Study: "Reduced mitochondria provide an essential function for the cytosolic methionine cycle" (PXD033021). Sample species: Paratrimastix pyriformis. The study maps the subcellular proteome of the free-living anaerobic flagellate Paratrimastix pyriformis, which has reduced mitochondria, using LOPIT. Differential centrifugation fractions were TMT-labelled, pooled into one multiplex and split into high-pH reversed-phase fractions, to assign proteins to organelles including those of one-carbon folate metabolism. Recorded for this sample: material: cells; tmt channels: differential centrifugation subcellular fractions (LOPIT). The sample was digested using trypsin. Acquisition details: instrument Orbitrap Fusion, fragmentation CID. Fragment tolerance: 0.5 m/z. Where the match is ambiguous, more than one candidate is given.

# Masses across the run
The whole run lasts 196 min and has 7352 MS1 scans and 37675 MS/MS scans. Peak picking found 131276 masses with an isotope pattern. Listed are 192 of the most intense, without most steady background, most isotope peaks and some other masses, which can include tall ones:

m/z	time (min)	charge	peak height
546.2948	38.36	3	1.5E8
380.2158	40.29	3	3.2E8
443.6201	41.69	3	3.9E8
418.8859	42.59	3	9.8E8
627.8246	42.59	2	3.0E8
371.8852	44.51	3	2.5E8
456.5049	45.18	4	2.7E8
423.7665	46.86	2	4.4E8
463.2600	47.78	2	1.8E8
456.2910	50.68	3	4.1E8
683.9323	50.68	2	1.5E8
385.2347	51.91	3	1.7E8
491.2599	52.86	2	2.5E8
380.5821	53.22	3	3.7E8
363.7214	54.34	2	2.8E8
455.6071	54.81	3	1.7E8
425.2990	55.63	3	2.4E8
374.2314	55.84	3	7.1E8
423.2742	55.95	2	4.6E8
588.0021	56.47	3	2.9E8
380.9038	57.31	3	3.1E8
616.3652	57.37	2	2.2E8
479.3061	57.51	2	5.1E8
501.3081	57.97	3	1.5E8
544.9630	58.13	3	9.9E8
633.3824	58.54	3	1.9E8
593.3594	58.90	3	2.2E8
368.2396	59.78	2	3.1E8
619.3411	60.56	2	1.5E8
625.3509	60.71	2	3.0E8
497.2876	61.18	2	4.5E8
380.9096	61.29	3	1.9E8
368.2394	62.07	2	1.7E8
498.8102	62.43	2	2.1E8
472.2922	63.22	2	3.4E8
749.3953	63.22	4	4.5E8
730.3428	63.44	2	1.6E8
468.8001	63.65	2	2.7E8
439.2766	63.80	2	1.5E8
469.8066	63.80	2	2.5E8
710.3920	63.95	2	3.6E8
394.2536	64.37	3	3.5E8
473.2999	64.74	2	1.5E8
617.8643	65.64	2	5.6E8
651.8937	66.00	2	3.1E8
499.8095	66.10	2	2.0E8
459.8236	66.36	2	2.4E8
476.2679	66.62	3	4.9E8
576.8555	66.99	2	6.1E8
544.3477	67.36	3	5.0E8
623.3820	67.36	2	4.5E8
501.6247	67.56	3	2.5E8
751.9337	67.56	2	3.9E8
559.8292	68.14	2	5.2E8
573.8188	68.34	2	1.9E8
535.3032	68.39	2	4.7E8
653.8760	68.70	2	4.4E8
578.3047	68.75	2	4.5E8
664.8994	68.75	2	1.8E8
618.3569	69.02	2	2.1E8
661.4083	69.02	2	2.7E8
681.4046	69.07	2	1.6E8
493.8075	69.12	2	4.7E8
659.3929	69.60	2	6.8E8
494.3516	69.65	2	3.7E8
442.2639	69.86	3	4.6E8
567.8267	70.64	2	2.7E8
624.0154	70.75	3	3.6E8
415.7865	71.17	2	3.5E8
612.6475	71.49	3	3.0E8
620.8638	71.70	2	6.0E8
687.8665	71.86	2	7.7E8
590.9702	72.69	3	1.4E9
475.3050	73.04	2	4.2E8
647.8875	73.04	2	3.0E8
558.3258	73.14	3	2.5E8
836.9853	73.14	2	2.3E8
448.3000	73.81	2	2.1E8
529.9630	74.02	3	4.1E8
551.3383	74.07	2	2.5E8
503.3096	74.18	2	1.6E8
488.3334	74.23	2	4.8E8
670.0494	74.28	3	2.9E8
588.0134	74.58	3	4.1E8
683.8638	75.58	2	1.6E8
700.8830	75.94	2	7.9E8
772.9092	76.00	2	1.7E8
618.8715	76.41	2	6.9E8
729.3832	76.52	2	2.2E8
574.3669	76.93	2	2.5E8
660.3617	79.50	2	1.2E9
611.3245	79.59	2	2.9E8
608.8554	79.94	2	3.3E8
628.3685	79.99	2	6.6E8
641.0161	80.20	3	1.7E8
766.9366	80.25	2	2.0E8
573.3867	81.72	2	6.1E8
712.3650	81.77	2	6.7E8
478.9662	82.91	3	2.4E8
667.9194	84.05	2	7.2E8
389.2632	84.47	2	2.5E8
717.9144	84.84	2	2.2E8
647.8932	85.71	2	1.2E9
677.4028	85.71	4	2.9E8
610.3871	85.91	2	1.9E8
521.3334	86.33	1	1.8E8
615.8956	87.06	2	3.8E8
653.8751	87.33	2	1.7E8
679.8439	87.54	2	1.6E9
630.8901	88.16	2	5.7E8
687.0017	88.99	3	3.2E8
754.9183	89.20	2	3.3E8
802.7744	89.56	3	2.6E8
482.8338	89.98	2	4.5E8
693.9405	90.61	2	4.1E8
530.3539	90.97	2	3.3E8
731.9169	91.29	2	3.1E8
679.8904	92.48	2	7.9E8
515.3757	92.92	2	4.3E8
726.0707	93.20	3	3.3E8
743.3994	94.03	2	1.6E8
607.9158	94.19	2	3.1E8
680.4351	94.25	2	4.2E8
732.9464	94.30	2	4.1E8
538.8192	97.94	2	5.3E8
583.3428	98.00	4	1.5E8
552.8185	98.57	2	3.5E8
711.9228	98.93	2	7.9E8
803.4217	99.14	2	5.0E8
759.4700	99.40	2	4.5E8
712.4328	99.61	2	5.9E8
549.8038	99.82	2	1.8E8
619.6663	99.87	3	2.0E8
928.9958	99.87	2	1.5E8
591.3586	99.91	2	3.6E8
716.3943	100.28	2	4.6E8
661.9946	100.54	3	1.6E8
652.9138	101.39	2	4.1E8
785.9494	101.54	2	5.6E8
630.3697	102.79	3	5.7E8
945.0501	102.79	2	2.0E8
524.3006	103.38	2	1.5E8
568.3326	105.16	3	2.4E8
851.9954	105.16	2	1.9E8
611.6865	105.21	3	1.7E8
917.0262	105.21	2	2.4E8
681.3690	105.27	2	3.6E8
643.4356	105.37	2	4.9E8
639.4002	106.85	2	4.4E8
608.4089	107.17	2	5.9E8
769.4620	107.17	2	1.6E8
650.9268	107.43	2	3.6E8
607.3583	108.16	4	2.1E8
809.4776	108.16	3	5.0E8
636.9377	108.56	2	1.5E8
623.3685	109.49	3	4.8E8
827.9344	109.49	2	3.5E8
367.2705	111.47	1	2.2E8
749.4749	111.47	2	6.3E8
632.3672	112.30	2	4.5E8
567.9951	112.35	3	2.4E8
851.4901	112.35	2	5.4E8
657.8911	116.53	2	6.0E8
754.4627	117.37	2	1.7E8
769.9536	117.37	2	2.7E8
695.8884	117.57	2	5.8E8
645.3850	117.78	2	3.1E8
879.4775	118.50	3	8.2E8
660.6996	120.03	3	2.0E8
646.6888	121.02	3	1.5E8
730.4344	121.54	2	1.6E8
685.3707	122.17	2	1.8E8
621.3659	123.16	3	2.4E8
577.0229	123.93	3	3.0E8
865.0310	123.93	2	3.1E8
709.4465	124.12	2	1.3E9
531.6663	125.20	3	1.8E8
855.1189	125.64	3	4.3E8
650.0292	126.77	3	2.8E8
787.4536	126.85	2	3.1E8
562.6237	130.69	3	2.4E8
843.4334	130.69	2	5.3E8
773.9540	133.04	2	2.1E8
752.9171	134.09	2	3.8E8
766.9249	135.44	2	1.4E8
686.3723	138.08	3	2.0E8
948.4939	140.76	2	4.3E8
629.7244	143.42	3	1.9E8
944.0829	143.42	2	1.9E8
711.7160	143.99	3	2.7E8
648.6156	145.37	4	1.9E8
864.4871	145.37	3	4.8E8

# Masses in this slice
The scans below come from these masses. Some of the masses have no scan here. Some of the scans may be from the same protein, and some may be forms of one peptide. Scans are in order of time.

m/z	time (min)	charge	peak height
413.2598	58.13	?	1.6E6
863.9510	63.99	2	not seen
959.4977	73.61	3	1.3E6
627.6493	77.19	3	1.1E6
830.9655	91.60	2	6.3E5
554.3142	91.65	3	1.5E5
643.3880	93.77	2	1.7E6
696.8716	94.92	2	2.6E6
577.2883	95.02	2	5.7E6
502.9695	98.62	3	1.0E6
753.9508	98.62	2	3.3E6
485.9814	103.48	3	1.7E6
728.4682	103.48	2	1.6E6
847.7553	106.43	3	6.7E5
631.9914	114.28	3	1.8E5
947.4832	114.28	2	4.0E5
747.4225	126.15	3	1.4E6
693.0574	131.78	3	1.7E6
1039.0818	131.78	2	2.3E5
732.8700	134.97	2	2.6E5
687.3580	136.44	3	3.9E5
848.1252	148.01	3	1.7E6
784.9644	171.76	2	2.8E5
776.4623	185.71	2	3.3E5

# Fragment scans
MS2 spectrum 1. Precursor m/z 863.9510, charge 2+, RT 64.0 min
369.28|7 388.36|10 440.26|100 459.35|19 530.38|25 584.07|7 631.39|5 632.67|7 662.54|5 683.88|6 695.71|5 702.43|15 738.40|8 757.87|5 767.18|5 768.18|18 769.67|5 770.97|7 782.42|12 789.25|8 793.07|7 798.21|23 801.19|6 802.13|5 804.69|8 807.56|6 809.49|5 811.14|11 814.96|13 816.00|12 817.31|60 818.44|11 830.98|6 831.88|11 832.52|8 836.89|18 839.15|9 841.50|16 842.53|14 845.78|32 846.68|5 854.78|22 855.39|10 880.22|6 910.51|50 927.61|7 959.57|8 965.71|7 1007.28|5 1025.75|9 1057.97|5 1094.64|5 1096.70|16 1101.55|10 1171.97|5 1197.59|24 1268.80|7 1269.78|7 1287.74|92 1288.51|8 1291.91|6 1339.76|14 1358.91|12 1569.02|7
Possible identities:
1) (+229.16)-SAAATADAAAAADAPPR, 0.99
Source protein: La-related protein 1 (PAPYR_2051, A0ABQ8UXJ6)
Peak labels: y3 = 369.28, b2 = 388.36, y4 = 440.26, b3 = 459.35, b4 = 530.38, b5 = 631.39, b6 = 702.43, b7 = 817.31, b7 iso1 = 818.44, precursor-H2O++ = 854.78, y10 = 910.51, b9 = 959.57, y11 = 1025.75, y12 = 1096.70, b11 = 1101.55, y13 = 1197.59, y14 = 1268.80, b13 = 1287.74, y15 = 1339.76, b14 = 1358.91

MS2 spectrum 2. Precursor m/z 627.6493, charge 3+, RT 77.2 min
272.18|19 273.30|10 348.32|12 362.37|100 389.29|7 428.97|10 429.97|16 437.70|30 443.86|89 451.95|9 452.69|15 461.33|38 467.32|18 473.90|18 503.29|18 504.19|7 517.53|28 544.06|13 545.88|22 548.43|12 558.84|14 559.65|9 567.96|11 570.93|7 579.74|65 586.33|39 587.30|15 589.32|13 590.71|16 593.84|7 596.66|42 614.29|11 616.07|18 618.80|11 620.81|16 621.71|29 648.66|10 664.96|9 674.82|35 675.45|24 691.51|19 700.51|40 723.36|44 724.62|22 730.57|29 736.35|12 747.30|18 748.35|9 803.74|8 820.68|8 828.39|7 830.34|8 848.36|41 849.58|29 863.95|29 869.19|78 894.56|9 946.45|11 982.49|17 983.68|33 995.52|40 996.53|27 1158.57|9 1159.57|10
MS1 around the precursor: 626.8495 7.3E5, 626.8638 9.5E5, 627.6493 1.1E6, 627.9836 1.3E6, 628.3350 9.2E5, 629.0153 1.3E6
Possible identities:
1) (+229.16)-QVEHYFTDENLTR, 0.99
Source protein: La-related protein 1 (PAPYR_2051, A0ABQ8UXJ6)
Peak labels: b4++ = 362.37, y3 = 389.29, b5++ = 443.86, y4 = 503.29, y4 iso1 = 504.19, b6++ = 517.53, b7-H2O++ = 558.84, b7++ = 567.96, y9-H2O++ = 570.93, y9++ = 579.74, b3 = 586.33, b3 iso1 = 587.30, y5-H2O = 614.29, precursor-H2O+++ = 621.71, y10++ = 648.66, b4 = 723.36, y6 = 747.30, y6 iso1 = 748.35, b11++ = 803.74, y7-H2O = 830.34, y7 = 848.36, y8 = 995.52, y8 iso1 = 996.53, y9 = 1158.57

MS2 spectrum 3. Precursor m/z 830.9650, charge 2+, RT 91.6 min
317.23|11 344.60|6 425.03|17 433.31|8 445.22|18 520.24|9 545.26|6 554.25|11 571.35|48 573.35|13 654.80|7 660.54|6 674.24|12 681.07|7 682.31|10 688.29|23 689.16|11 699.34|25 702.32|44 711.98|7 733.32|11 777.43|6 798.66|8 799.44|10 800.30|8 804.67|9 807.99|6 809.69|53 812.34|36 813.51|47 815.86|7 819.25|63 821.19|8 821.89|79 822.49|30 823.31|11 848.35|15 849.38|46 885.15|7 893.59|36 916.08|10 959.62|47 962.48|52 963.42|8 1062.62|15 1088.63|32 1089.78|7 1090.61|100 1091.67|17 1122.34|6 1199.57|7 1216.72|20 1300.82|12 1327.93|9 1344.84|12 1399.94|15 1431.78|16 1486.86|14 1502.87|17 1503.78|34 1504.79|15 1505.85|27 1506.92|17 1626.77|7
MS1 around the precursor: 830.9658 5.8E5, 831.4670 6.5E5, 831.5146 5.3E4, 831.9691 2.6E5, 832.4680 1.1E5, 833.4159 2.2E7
Possible identities:
1) (+229.16)-SQQEFIQPIVSR, 0.99
Source protein: Autophagy-related protein 2 (PAPYR_332, A0ABQ8UVF6)
Peak labels: b1 = 317.23, b2 = 445.22, a3 = 545.26, y5-NH3 = 554.25, y5 = 571.35, b3 = 573.35, a4 = 674.24, y6-NH3 = 682.31, y6 = 699.34, b4 = 702.32, y7 = 812.34, precursor-H2O++ = 821.89, b5 = 849.38, y8 = 959.62, b6 = 962.48, b6 iso1 = 963.42, y9 = 1088.63, y9 iso1 = 1089.78, b7 = 1090.61, b7 iso1 = 1091.67, y10-NH3 = 1199.57, y10 = 1216.72, b9 = 1300.82, y11 = 1344.84, b11 = 1486.86

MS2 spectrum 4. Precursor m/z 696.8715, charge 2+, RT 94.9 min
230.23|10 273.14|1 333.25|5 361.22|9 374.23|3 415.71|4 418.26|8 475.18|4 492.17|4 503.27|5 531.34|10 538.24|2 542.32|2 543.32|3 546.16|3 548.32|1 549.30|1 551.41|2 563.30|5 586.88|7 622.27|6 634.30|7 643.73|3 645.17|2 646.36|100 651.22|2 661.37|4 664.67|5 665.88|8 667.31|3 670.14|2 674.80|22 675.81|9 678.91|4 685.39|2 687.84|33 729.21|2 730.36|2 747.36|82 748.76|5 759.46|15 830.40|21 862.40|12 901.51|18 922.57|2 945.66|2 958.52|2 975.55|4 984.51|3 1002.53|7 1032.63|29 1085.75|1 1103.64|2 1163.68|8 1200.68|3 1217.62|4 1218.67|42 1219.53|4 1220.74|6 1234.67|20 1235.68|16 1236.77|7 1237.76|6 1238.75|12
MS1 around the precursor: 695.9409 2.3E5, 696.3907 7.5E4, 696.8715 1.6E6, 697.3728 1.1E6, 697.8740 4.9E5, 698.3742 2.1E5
Possible identities:
1) (+229.16)-MGLDLAATTDR, 0.99
Source protein: alkaline phosphatase (PAPYR_6924, A0ABQ8UGM5)
Peak labels: a1 = 333.25, b1 = 361.22, b2 = 418.26, y4-NH3 = 475.18, y4 = 492.17, a3 = 503.27, b3 = 531.34, y5 = 563.30, y6 = 634.30, b4 = 646.36, precursor-H2O++ = 687.84, y7 = 747.36, b5 = 759.46, b6 = 830.40, y8 = 862.40, b7 = 901.51, y9-NH3 = 958.52, y9 = 975.55, b8-H2O = 984.51, b8 = 1002.53, y10 = 1032.63, b9 = 1103.64, b10-H2O = 1200.68, b10 = 1218.67, b10 iso1 = 1219.53

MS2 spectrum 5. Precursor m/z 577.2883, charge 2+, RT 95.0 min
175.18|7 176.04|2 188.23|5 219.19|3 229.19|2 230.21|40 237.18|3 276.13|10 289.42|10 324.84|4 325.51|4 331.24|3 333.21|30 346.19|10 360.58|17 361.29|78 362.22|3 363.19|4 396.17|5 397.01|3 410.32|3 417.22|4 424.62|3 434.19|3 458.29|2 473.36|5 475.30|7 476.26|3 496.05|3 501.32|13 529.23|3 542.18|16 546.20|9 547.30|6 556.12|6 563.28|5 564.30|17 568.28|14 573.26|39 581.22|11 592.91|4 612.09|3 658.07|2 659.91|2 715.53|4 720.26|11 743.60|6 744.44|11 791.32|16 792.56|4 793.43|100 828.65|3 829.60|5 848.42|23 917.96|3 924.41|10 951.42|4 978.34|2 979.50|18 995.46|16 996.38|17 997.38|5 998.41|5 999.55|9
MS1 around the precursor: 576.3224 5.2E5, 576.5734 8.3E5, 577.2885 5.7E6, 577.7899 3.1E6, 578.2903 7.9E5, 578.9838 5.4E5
Possible identities:
1) (+229.16)-MPDFAGMR, 0.99
Source protein: Uncharacterized protein (PAPYR_757, A0ABQ8UYV0)
Peak labels: y1 = 175.18, a1 = 333.21, y3-NH3 = 346.19, b1 = 361.29, b1 iso1 = 362.22, y3 = 363.19, y4-NH3 = 417.22, y4 = 434.19, b2 = 458.29, y5-H2O = 563.28, y5-NH3 = 564.30, precursor-H2O++ = 568.28, b3 = 573.26, y5 = 581.22, b4 = 720.26, b5 = 791.32, y7 = 793.43, b6 = 848.42, a7 = 951.42, b7 = 979.50

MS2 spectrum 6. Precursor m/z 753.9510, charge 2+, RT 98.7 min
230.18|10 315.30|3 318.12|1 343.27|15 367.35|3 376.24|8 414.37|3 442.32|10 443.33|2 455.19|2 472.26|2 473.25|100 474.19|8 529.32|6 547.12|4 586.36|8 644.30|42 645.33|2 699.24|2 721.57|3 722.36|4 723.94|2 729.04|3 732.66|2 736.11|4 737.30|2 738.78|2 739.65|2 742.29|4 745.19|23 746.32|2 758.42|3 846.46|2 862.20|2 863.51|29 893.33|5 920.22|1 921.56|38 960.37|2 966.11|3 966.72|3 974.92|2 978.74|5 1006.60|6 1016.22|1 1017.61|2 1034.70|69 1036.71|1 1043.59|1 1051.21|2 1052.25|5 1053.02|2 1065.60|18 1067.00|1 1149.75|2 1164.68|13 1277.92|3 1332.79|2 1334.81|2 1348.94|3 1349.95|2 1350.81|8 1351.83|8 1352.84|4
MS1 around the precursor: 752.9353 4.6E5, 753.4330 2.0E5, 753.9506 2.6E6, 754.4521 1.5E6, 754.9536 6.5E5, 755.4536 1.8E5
Possible identities:
1) (+229.16)-LVSDNYIPK(+229.16), 0.99
Source protein: Suppressor of Mek1 (PAPYR_10055, A0ABQ8U9P0)
Peak labels: a1 = 315.30, b1 = 343.27, y1 = 376.24, a2 = 414.37, b2 = 442.32, b2 iso1 = 443.33, y2 = 473.25, y2 iso1 = 474.19, b3 = 529.32, y3 = 586.36, b4 = 644.30, b4 iso1 = 645.33, precursor-H2O++ = 745.19, b5 = 758.42, y5-NH3 = 846.46, y5 = 863.51, b6 = 921.56, a7 = 1006.60, b7 = 1034.70, y7 = 1065.60, y8 = 1164.68

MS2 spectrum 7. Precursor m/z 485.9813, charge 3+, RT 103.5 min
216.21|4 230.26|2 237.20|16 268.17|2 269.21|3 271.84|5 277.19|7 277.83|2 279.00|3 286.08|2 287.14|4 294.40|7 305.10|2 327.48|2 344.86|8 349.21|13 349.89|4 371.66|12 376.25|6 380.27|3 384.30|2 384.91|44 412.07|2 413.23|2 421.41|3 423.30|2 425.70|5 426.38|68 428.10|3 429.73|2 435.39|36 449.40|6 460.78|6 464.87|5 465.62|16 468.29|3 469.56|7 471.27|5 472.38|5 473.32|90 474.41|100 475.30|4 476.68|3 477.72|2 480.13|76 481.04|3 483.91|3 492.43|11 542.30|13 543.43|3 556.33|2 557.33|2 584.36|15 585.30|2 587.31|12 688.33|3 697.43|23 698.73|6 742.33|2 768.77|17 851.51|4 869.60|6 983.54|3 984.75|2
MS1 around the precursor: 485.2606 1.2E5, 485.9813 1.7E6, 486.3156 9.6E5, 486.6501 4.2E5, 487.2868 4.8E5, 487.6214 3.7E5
Possible identities:
1) (+229.16)-ALGLLATNPK(+229.16), 0.99
Source protein: alkaline phosphatase (PAPYR_6924, A0ABQ8UGM5)
Peak labels: y2++ = 237.20, y4++ = 344.86, b5++ = 349.21, y5-NH3++ or y5-H2O++ = 371.66, y1 = 376.25, y5++ = 380.27, b6++ = 384.91, b7-H2O++ = 426.38, b7++ = 435.39, b3 = 471.27, y2 = 473.32, precursor-H2O+++ = 480.13, b8++ = 492.43, b4 = 584.36, b4 iso1 = 585.30, y3 = 587.31, y4 = 688.33, b5 = 697.43, b7-H2O = 851.51, b7 = 869.60, b8 = 983.54

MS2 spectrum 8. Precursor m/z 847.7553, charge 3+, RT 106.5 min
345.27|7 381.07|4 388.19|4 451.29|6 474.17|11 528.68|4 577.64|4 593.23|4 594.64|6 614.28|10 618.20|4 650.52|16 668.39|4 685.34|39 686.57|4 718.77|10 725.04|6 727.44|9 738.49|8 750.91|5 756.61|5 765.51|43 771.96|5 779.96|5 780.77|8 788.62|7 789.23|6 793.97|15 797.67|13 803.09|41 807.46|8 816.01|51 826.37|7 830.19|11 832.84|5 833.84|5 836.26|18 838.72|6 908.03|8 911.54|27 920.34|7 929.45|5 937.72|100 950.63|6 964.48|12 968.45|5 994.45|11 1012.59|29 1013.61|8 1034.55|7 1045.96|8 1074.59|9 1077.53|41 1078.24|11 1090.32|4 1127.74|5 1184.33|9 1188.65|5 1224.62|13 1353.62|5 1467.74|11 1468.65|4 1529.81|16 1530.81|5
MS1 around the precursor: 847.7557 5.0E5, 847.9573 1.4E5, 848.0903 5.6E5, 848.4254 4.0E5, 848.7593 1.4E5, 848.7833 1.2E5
Possible identities:
1) (+229.16)-DEPNPETPDENHPLLYYLR, 0.99
Source protein: La-related protein 1 (PAPYR_2051, A0ABQ8UXJ6)
Peak labels: b1 = 345.27, y3 = 451.29, b2 = 474.17, y4 = 614.28, y10-H2O++ = 650.52, b4 = 685.34, y5 = 727.44, y12-H2O++ = 756.61, y12++ = 765.51, b12-H2O++ = 793.97, b12++ = 803.09, y13++ = 816.01, b14++ = 908.03, b6 = 911.54, y7 = 937.72, b15++ = 964.48, b7-H2O = 994.45, b7 = 1012.59, b7 iso1 = 1013.61, y17++ = 1034.55, b16++ = 1045.96, y8 = 1074.59, b17++ = 1127.74, b18++ = 1184.33, y9 = 1188.65, b9 = 1224.62, b10 = 1353.62, b11 = 1467.74, b11 iso1 = 1468.65, y12 = 1529.81, y12 iso1 = 1530.81

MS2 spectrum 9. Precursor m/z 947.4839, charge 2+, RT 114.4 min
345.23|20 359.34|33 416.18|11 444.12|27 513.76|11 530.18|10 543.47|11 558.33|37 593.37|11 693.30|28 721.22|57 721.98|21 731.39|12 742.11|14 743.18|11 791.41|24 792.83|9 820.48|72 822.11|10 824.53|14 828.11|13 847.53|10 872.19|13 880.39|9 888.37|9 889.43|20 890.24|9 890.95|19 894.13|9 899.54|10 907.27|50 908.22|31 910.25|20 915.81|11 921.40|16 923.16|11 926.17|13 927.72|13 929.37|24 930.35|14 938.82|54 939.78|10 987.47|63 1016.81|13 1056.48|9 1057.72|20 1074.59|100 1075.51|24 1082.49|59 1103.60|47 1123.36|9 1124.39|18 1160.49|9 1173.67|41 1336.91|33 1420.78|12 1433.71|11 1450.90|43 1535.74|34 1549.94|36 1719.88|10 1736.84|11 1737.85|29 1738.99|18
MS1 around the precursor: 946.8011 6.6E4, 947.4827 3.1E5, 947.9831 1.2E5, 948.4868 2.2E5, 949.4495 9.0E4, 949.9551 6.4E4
Possible identities:
1) (+229.16)-DVNYVSPVGMEDALR, 0.99
Source protein: Uncharacterized protein (PAPYR_1752, A0ABQ8UR89)
Peak labels: b1 = 345.23, y3 = 359.34, a2 = 416.18, b2 = 444.12, a3 = 530.18, b3 = 558.33, a4 = 693.30, b4 = 721.22, y7 = 791.41, b5 = 820.48, b6-H2O = 889.43, b6-H2O iso1 = 890.24, b6 = 907.27, b6 iso1 = 908.22, precursor-H2O++ = 938.82, y9 = 987.47, y10-H2O = 1056.48, y10 = 1074.59, y10 iso1 = 1075.51, b8 = 1103.60, b9 = 1160.49, y11 = 1173.67, y12 = 1336.91, b11 = 1420.78, y13-NH3 = 1433.71, y13 = 1450.90, b12 = 1535.74, y14 = 1549.94, b14 = 1719.88

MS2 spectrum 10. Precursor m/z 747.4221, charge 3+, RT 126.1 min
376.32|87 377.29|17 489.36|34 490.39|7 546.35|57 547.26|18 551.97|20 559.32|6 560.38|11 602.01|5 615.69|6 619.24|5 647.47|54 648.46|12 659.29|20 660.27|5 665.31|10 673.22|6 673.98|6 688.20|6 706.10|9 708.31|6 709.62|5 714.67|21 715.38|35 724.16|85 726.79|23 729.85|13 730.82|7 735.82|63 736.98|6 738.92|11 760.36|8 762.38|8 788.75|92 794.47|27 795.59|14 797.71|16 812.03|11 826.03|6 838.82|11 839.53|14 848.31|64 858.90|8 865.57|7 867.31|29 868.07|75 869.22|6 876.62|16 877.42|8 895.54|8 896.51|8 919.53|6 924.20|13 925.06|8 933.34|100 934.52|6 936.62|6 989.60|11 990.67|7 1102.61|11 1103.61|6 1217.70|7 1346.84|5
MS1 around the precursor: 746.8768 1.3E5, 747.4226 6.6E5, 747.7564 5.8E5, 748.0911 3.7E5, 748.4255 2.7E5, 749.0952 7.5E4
Possible identities:
1) (+229.16)-SVGSVTTQLDQTFTGLK(+229.16), 0.99
Source protein: Uncharacterized protein (PAPYR_757, A0ABQ8UYV0)
Peak labels: y1 = 376.32, y1 iso1 = 377.29, y2 = 489.36, y2 iso1 = 490.39, y3 = 546.35, y3 iso1 = 547.26, b9++ = 551.97, b4 = 560.38, y4 = 647.47, y4 iso1 = 648.46, b5 = 659.29, b5 iso1 = 660.27, b12++ = 724.16, b6 = 760.36, b13-H2O++ = 788.75, y5 = 794.47, y5 iso1 = 795.59, b13++ = 797.71, b14++ = 848.31, b15++ = 876.62, y6 = 895.54, b16-H2O++ = 924.20, b16++ = 933.34, b8 = 989.60, b8 iso1 = 990.67, b9 = 1102.61, b9 iso1 = 1103.61, b10 = 1217.70

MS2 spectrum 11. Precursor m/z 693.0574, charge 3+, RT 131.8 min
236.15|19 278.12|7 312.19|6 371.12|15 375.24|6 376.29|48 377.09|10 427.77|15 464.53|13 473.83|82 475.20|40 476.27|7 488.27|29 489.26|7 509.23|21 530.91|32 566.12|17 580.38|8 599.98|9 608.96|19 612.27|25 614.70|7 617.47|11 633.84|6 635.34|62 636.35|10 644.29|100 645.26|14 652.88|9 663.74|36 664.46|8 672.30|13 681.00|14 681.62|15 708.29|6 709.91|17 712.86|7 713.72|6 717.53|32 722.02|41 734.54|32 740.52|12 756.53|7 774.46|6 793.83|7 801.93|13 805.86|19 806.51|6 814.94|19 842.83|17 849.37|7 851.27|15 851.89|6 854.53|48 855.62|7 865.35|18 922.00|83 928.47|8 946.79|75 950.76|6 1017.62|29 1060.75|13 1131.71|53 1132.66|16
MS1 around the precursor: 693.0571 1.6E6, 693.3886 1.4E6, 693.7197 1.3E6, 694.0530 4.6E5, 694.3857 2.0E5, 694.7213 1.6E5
Possible identities:
1) (+229.16)-FPAVPIYNPDVC(+57.02)VK(+229.16), 0.99
Source protein: Lysine methyltransferase (PAPYR_4403, A0ABQ8UKB3)
Peak labels: y1 = 376.29, y6++ = 473.83, y2 = 475.20, y2 iso1 = 476.27, b7++ = 509.23, y7++ = 530.91, y8++ = 612.27, y3 = 635.34, y3 iso1 = 636.35, b4 = 644.29, b4 iso1 = 645.26, b10++ = 672.30, b11-H2O++ = 712.86, y10++ = 717.53, b11++ = 722.02, y4 = 734.54, b12++ = 801.93, y5 = 849.37, y13++ or b13++ = 851.27, b6 = 854.53, b6 iso1 = 855.62, y6-H2O = 928.47, y6 = 946.79, b7 = 1017.62, y7 = 1060.75, b8 = 1131.71, b8 iso1 = 1132.66

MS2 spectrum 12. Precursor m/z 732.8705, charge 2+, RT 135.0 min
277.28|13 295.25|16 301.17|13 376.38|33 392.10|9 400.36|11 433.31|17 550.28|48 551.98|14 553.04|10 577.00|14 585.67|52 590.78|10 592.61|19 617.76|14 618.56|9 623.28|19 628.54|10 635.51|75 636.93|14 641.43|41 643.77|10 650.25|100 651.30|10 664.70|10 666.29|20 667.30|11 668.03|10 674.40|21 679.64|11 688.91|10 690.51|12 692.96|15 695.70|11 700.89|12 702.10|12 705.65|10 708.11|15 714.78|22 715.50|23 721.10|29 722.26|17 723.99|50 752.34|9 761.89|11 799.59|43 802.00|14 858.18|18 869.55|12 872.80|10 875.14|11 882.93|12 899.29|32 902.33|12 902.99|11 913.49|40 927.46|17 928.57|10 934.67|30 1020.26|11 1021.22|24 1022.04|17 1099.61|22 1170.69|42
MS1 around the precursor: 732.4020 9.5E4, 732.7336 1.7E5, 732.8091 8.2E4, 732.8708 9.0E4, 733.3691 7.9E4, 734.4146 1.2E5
Possible identities:
1) (+229.16)-APNSSLNWAEF, 0.99
Source protein: PARP (PAPYR_2628, A0ABQ8UUE4)
Peak labels: y2 = 295.25, b1 = 301.17, y5 = 666.29, y5 iso1 = 667.30, precursor-H2O++ = 723.99, b6 = 799.59, b7 = 913.49, b8 = 1099.61, b9 = 1170.69

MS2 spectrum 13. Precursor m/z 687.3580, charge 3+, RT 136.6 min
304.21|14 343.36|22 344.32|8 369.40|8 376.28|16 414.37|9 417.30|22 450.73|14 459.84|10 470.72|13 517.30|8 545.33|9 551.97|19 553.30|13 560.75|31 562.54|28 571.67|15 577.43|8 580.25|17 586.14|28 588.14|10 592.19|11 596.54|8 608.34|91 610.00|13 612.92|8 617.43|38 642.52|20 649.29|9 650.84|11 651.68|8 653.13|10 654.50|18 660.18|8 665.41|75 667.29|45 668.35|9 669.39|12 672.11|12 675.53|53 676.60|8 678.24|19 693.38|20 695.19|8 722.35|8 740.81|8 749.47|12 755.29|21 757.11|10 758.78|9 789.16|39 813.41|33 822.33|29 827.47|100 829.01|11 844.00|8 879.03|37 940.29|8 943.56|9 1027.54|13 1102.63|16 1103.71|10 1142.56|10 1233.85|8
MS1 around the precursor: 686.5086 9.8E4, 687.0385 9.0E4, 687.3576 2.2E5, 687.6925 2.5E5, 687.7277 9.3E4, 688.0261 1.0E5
Possible identities:
1) (+229.16)-IPLTTYDSIC(+57.02)SYIER, 0.99
Source protein: GH3 auxin-responsive promoter-binding protein (PAPYR_4907, A0ABQ8UL01)
Peak labels: y2 = 304.21, b1 = 343.36, y6++ = 414.37, y3 = 417.30, y7++ = 470.72, b7++ = 517.30, b8-H2O++ = 551.97, b3 = 553.30, b8++ = 560.75, y9++ = 571.67, y4 = 580.25, b9-H2O++ = 608.34, b9++ = 617.43, y5-H2O = 649.29, b4 = 654.50, y5 = 667.29, y5 iso1 = 668.35, b11++ = 740.81, b12-H2O++ = 813.41, b12++ = 822.33, y6 = 827.47, b13++ = 879.03, b14++ = 943.56, y8 = 1027.54, y9 = 1142.56, b9 = 1233.85

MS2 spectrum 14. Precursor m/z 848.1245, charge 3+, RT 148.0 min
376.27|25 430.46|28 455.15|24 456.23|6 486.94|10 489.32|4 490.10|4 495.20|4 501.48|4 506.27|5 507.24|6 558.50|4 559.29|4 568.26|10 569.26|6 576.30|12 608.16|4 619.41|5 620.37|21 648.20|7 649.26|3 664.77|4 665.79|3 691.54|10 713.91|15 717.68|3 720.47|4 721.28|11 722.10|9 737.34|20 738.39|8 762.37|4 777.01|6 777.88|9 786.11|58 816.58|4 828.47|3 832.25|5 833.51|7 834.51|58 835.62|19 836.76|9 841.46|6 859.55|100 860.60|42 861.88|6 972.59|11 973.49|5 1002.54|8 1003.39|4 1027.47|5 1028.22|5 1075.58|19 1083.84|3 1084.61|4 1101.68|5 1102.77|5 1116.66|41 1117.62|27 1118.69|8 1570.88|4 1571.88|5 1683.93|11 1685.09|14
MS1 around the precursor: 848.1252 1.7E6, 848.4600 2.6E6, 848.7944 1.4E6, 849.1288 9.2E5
Possible identities:
1) (+229.16)-AAEFWPANPDLELPADSLK(+229.16), 0.99
Source protein: GH3 auxin-responsive promoter-binding protein (PAPYR_4907, A0ABQ8UL01)
Peak labels: y1 = 376.27, y6++ = 430.46, y7++ = 486.94, y2 = 489.32, b3 = 501.48, y3-H2O = 558.50, y3 = 576.30, y9++ = 608.16, a4 = 620.37, y4 = 691.54, y11++ = 713.91, b11++ = 721.28, b12-H2O++ = 777.01, b12++ = 786.11, b13-H2O++ = 833.51, b5 = 834.51, b5 iso1 = 835.62, y6-H2O = 841.46, y6 = 859.55, y6 iso1 = 860.60, y7 = 972.59, y7 iso1 = 973.49, b7 = 1002.54, b7 iso1 = 1003.39, b17++ = 1027.47, y8 = 1101.68, b8 = 1116.66, b8 iso1 = 1117.62, b12 = 1570.88, b13 = 1683.93, b13 iso1 = 1685.09

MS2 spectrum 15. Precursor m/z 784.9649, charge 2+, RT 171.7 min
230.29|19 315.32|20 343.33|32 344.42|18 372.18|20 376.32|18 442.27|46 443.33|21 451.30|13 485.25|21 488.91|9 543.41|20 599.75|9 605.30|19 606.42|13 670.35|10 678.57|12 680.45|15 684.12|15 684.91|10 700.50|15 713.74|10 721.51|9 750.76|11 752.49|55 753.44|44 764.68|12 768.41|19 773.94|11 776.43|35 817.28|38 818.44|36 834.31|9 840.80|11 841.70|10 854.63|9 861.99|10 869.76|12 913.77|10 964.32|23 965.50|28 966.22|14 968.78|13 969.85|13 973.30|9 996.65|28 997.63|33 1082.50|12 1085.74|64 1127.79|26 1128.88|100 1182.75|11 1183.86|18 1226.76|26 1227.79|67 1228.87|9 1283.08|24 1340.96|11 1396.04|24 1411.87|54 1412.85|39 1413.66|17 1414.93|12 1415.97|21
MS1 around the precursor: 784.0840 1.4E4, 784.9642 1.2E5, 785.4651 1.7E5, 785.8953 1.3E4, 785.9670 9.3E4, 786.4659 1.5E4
Possible identities:
1) (+229.16)-LVYFPFWVIR, 0.80
Source protein: Crossover junction endonuclease MUS81 (PAPYR_3849, A0ABQ8UMU9), if the peptide is right
Peak labels: a1 = 315.32, b1 = 343.33, b2 = 442.27, b3 = 605.30, b4 = 752.49, precursor-H2O++ = 776.43, y6 = 817.28, b6 = 996.65, y8 = 1127.79, b7 = 1182.75, y9 = 1226.76

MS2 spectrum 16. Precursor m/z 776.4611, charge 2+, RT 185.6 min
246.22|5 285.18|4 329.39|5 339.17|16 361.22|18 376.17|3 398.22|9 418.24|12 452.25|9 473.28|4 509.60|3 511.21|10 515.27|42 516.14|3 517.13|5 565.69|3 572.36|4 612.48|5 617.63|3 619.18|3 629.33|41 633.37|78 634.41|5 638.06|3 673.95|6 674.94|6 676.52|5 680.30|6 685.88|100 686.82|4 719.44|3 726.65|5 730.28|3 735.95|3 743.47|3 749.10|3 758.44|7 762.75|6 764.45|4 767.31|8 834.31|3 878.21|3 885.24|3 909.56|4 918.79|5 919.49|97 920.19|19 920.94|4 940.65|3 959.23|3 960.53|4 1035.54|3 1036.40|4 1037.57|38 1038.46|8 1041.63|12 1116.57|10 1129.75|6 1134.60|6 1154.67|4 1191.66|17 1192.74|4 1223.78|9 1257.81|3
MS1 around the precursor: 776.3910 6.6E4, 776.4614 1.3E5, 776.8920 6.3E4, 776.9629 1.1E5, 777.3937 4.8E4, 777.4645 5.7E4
Possible identities:
1) (+229.16)-VWPPPLPLQLY, 0.85
Source protein: Autophagy-related protein 2 (PAPYR_332, A0ABQ8UVF6)
Peak labels: b1 = 329.39, b2 = 515.27, b2 iso1 = 516.14, b3 = 612.48, y5 = 633.37, y5 iso1 = 634.41, precursor-H2O++ = 767.31, b6 = 919.49, y8 = 940.65, y9 = 1037.57, y9 iso1 = 1038.46, b8 = 1129.75, y10 = 1223.78, b9 = 1257.81

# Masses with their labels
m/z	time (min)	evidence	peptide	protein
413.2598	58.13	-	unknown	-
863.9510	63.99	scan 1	(+229.16)-SAAATADAAAAADAPPR	La-related protein 1 (A0ABQ8UXJ6)
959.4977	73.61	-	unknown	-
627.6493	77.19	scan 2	(+229.16)-QVEHYFTDENLTR	La-related protein 1 (A0ABQ8UXJ6)
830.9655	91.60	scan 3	(+229.16)-SQQEFIQPIVSR	Autophagy-related protein 2 (A0ABQ8UVF6)
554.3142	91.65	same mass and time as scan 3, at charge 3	(+229.16)-SQQEFIQPIVSR	Autophagy-related protein 2 (A0ABQ8UVF6)
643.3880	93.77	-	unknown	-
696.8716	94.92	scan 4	(+229.16)-MGLDLAATTDR	alkaline phosphatase (A0ABQ8UGM5)
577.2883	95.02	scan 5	(+229.16)-MPDFAGMR	Uncharacterized protein (A0ABQ8UYV0)
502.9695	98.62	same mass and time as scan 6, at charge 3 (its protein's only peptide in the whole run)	(+229.16)-LVSDNYIPK(+229.16)	Suppressor of Mek1 (A0ABQ8U9P0) (rests on one peptide)
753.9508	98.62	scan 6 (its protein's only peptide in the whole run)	(+229.16)-LVSDNYIPK(+229.16)	Suppressor of Mek1 (A0ABQ8U9P0) (rests on one peptide)
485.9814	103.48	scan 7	(+229.16)-ALGLLATNPK(+229.16)	alkaline phosphatase (A0ABQ8UGM5)
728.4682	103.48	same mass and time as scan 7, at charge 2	(+229.16)-ALGLLATNPK(+229.16)	alkaline phosphatase (A0ABQ8UGM5)
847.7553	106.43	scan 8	(+229.16)-DEPNPETPDENHPLLYYLR	La-related protein 1 (A0ABQ8UXJ6)
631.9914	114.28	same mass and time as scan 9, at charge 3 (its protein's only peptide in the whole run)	(+229.16)-DVNYVSPVGMEDALR	Uncharacterized protein (A0ABQ8UR89) (rests on one peptide)
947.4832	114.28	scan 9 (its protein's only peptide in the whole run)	(+229.16)-DVNYVSPVGMEDALR	Uncharacterized protein (A0ABQ8UR89) (rests on one peptide)
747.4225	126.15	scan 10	(+229.16)-SVGSVTTQLDQTFTGLK(+229.16)	Uncharacterized protein (A0ABQ8UYV0)
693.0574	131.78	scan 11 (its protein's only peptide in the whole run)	(+229.16)-FPAVPIYNPDVC(+57.02)VK(+229.16)	Lysine methyltransferase (A0ABQ8UKB3) (rests on one peptide)
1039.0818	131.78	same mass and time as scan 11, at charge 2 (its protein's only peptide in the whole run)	(+229.16)-FPAVPIYNPDVC(+57.02)VK(+229.16)	Lysine methyltransferase (A0ABQ8UKB3) (rests on one peptide)
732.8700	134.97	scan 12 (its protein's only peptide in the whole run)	(+229.16)-APNSSLNWAEF	PARP (A0ABQ8UUE4) (rests on one peptide)
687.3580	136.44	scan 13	(+229.16)-IPLTTYDSIC(+57.02)SYIER	GH3 auxin-responsive promoter-binding protein (A0ABQ8UL01)
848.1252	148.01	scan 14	(+229.16)-AAEFWPANPDLELPADSLK(+229.16)	GH3 auxin-responsive promoter-binding protein (A0ABQ8UL01)
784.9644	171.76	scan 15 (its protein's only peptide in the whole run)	(+229.16)-LVYFPFWVIR (uncertain)	Crossover junction endonuclease MUS81 (A0ABQ8UMU9), if the peptide is right (rests on one peptide)
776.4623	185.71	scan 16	(+229.16)-VWPPPLPLQLY	Autophagy-related protein 2 (A0ABQ8UVF6)

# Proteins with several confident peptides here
- Scans 1, 2 and 8: 3 peptides of La-related protein 1 (PAPYR_2051, A0ABQ8UXJ6). These scans cover residues 48-66, 93-105 and 694-710 of its 1389 residues.
- Scans 3 and 16: 2 peptides of Autophagy-related protein 2 (PAPYR_332, A0ABQ8UVF6). These scans cover residues 2753-2764 and 2962-2972 of its 2972 residues.
- Scans 4 and 7: 2 peptides of alkaline phosphatase (PAPYR_6924, A0ABQ8UGM5). These scans cover residues 279-288 and 484-494 of its 635 residues.
- Scans 5 and 10: 2 peptides of Uncharacterized protein (PAPYR_757, A0ABQ8UYV0). These scans cover residues 497-504 and 918-934 of its 1411 residues.
- Scans 13 and 14: 2 peptides of GH3 auxin-responsive promoter-binding protein (PAPYR_4907, A0ABQ8UL01). These scans cover residues 288-306 and 549-563 of its 1085 residues.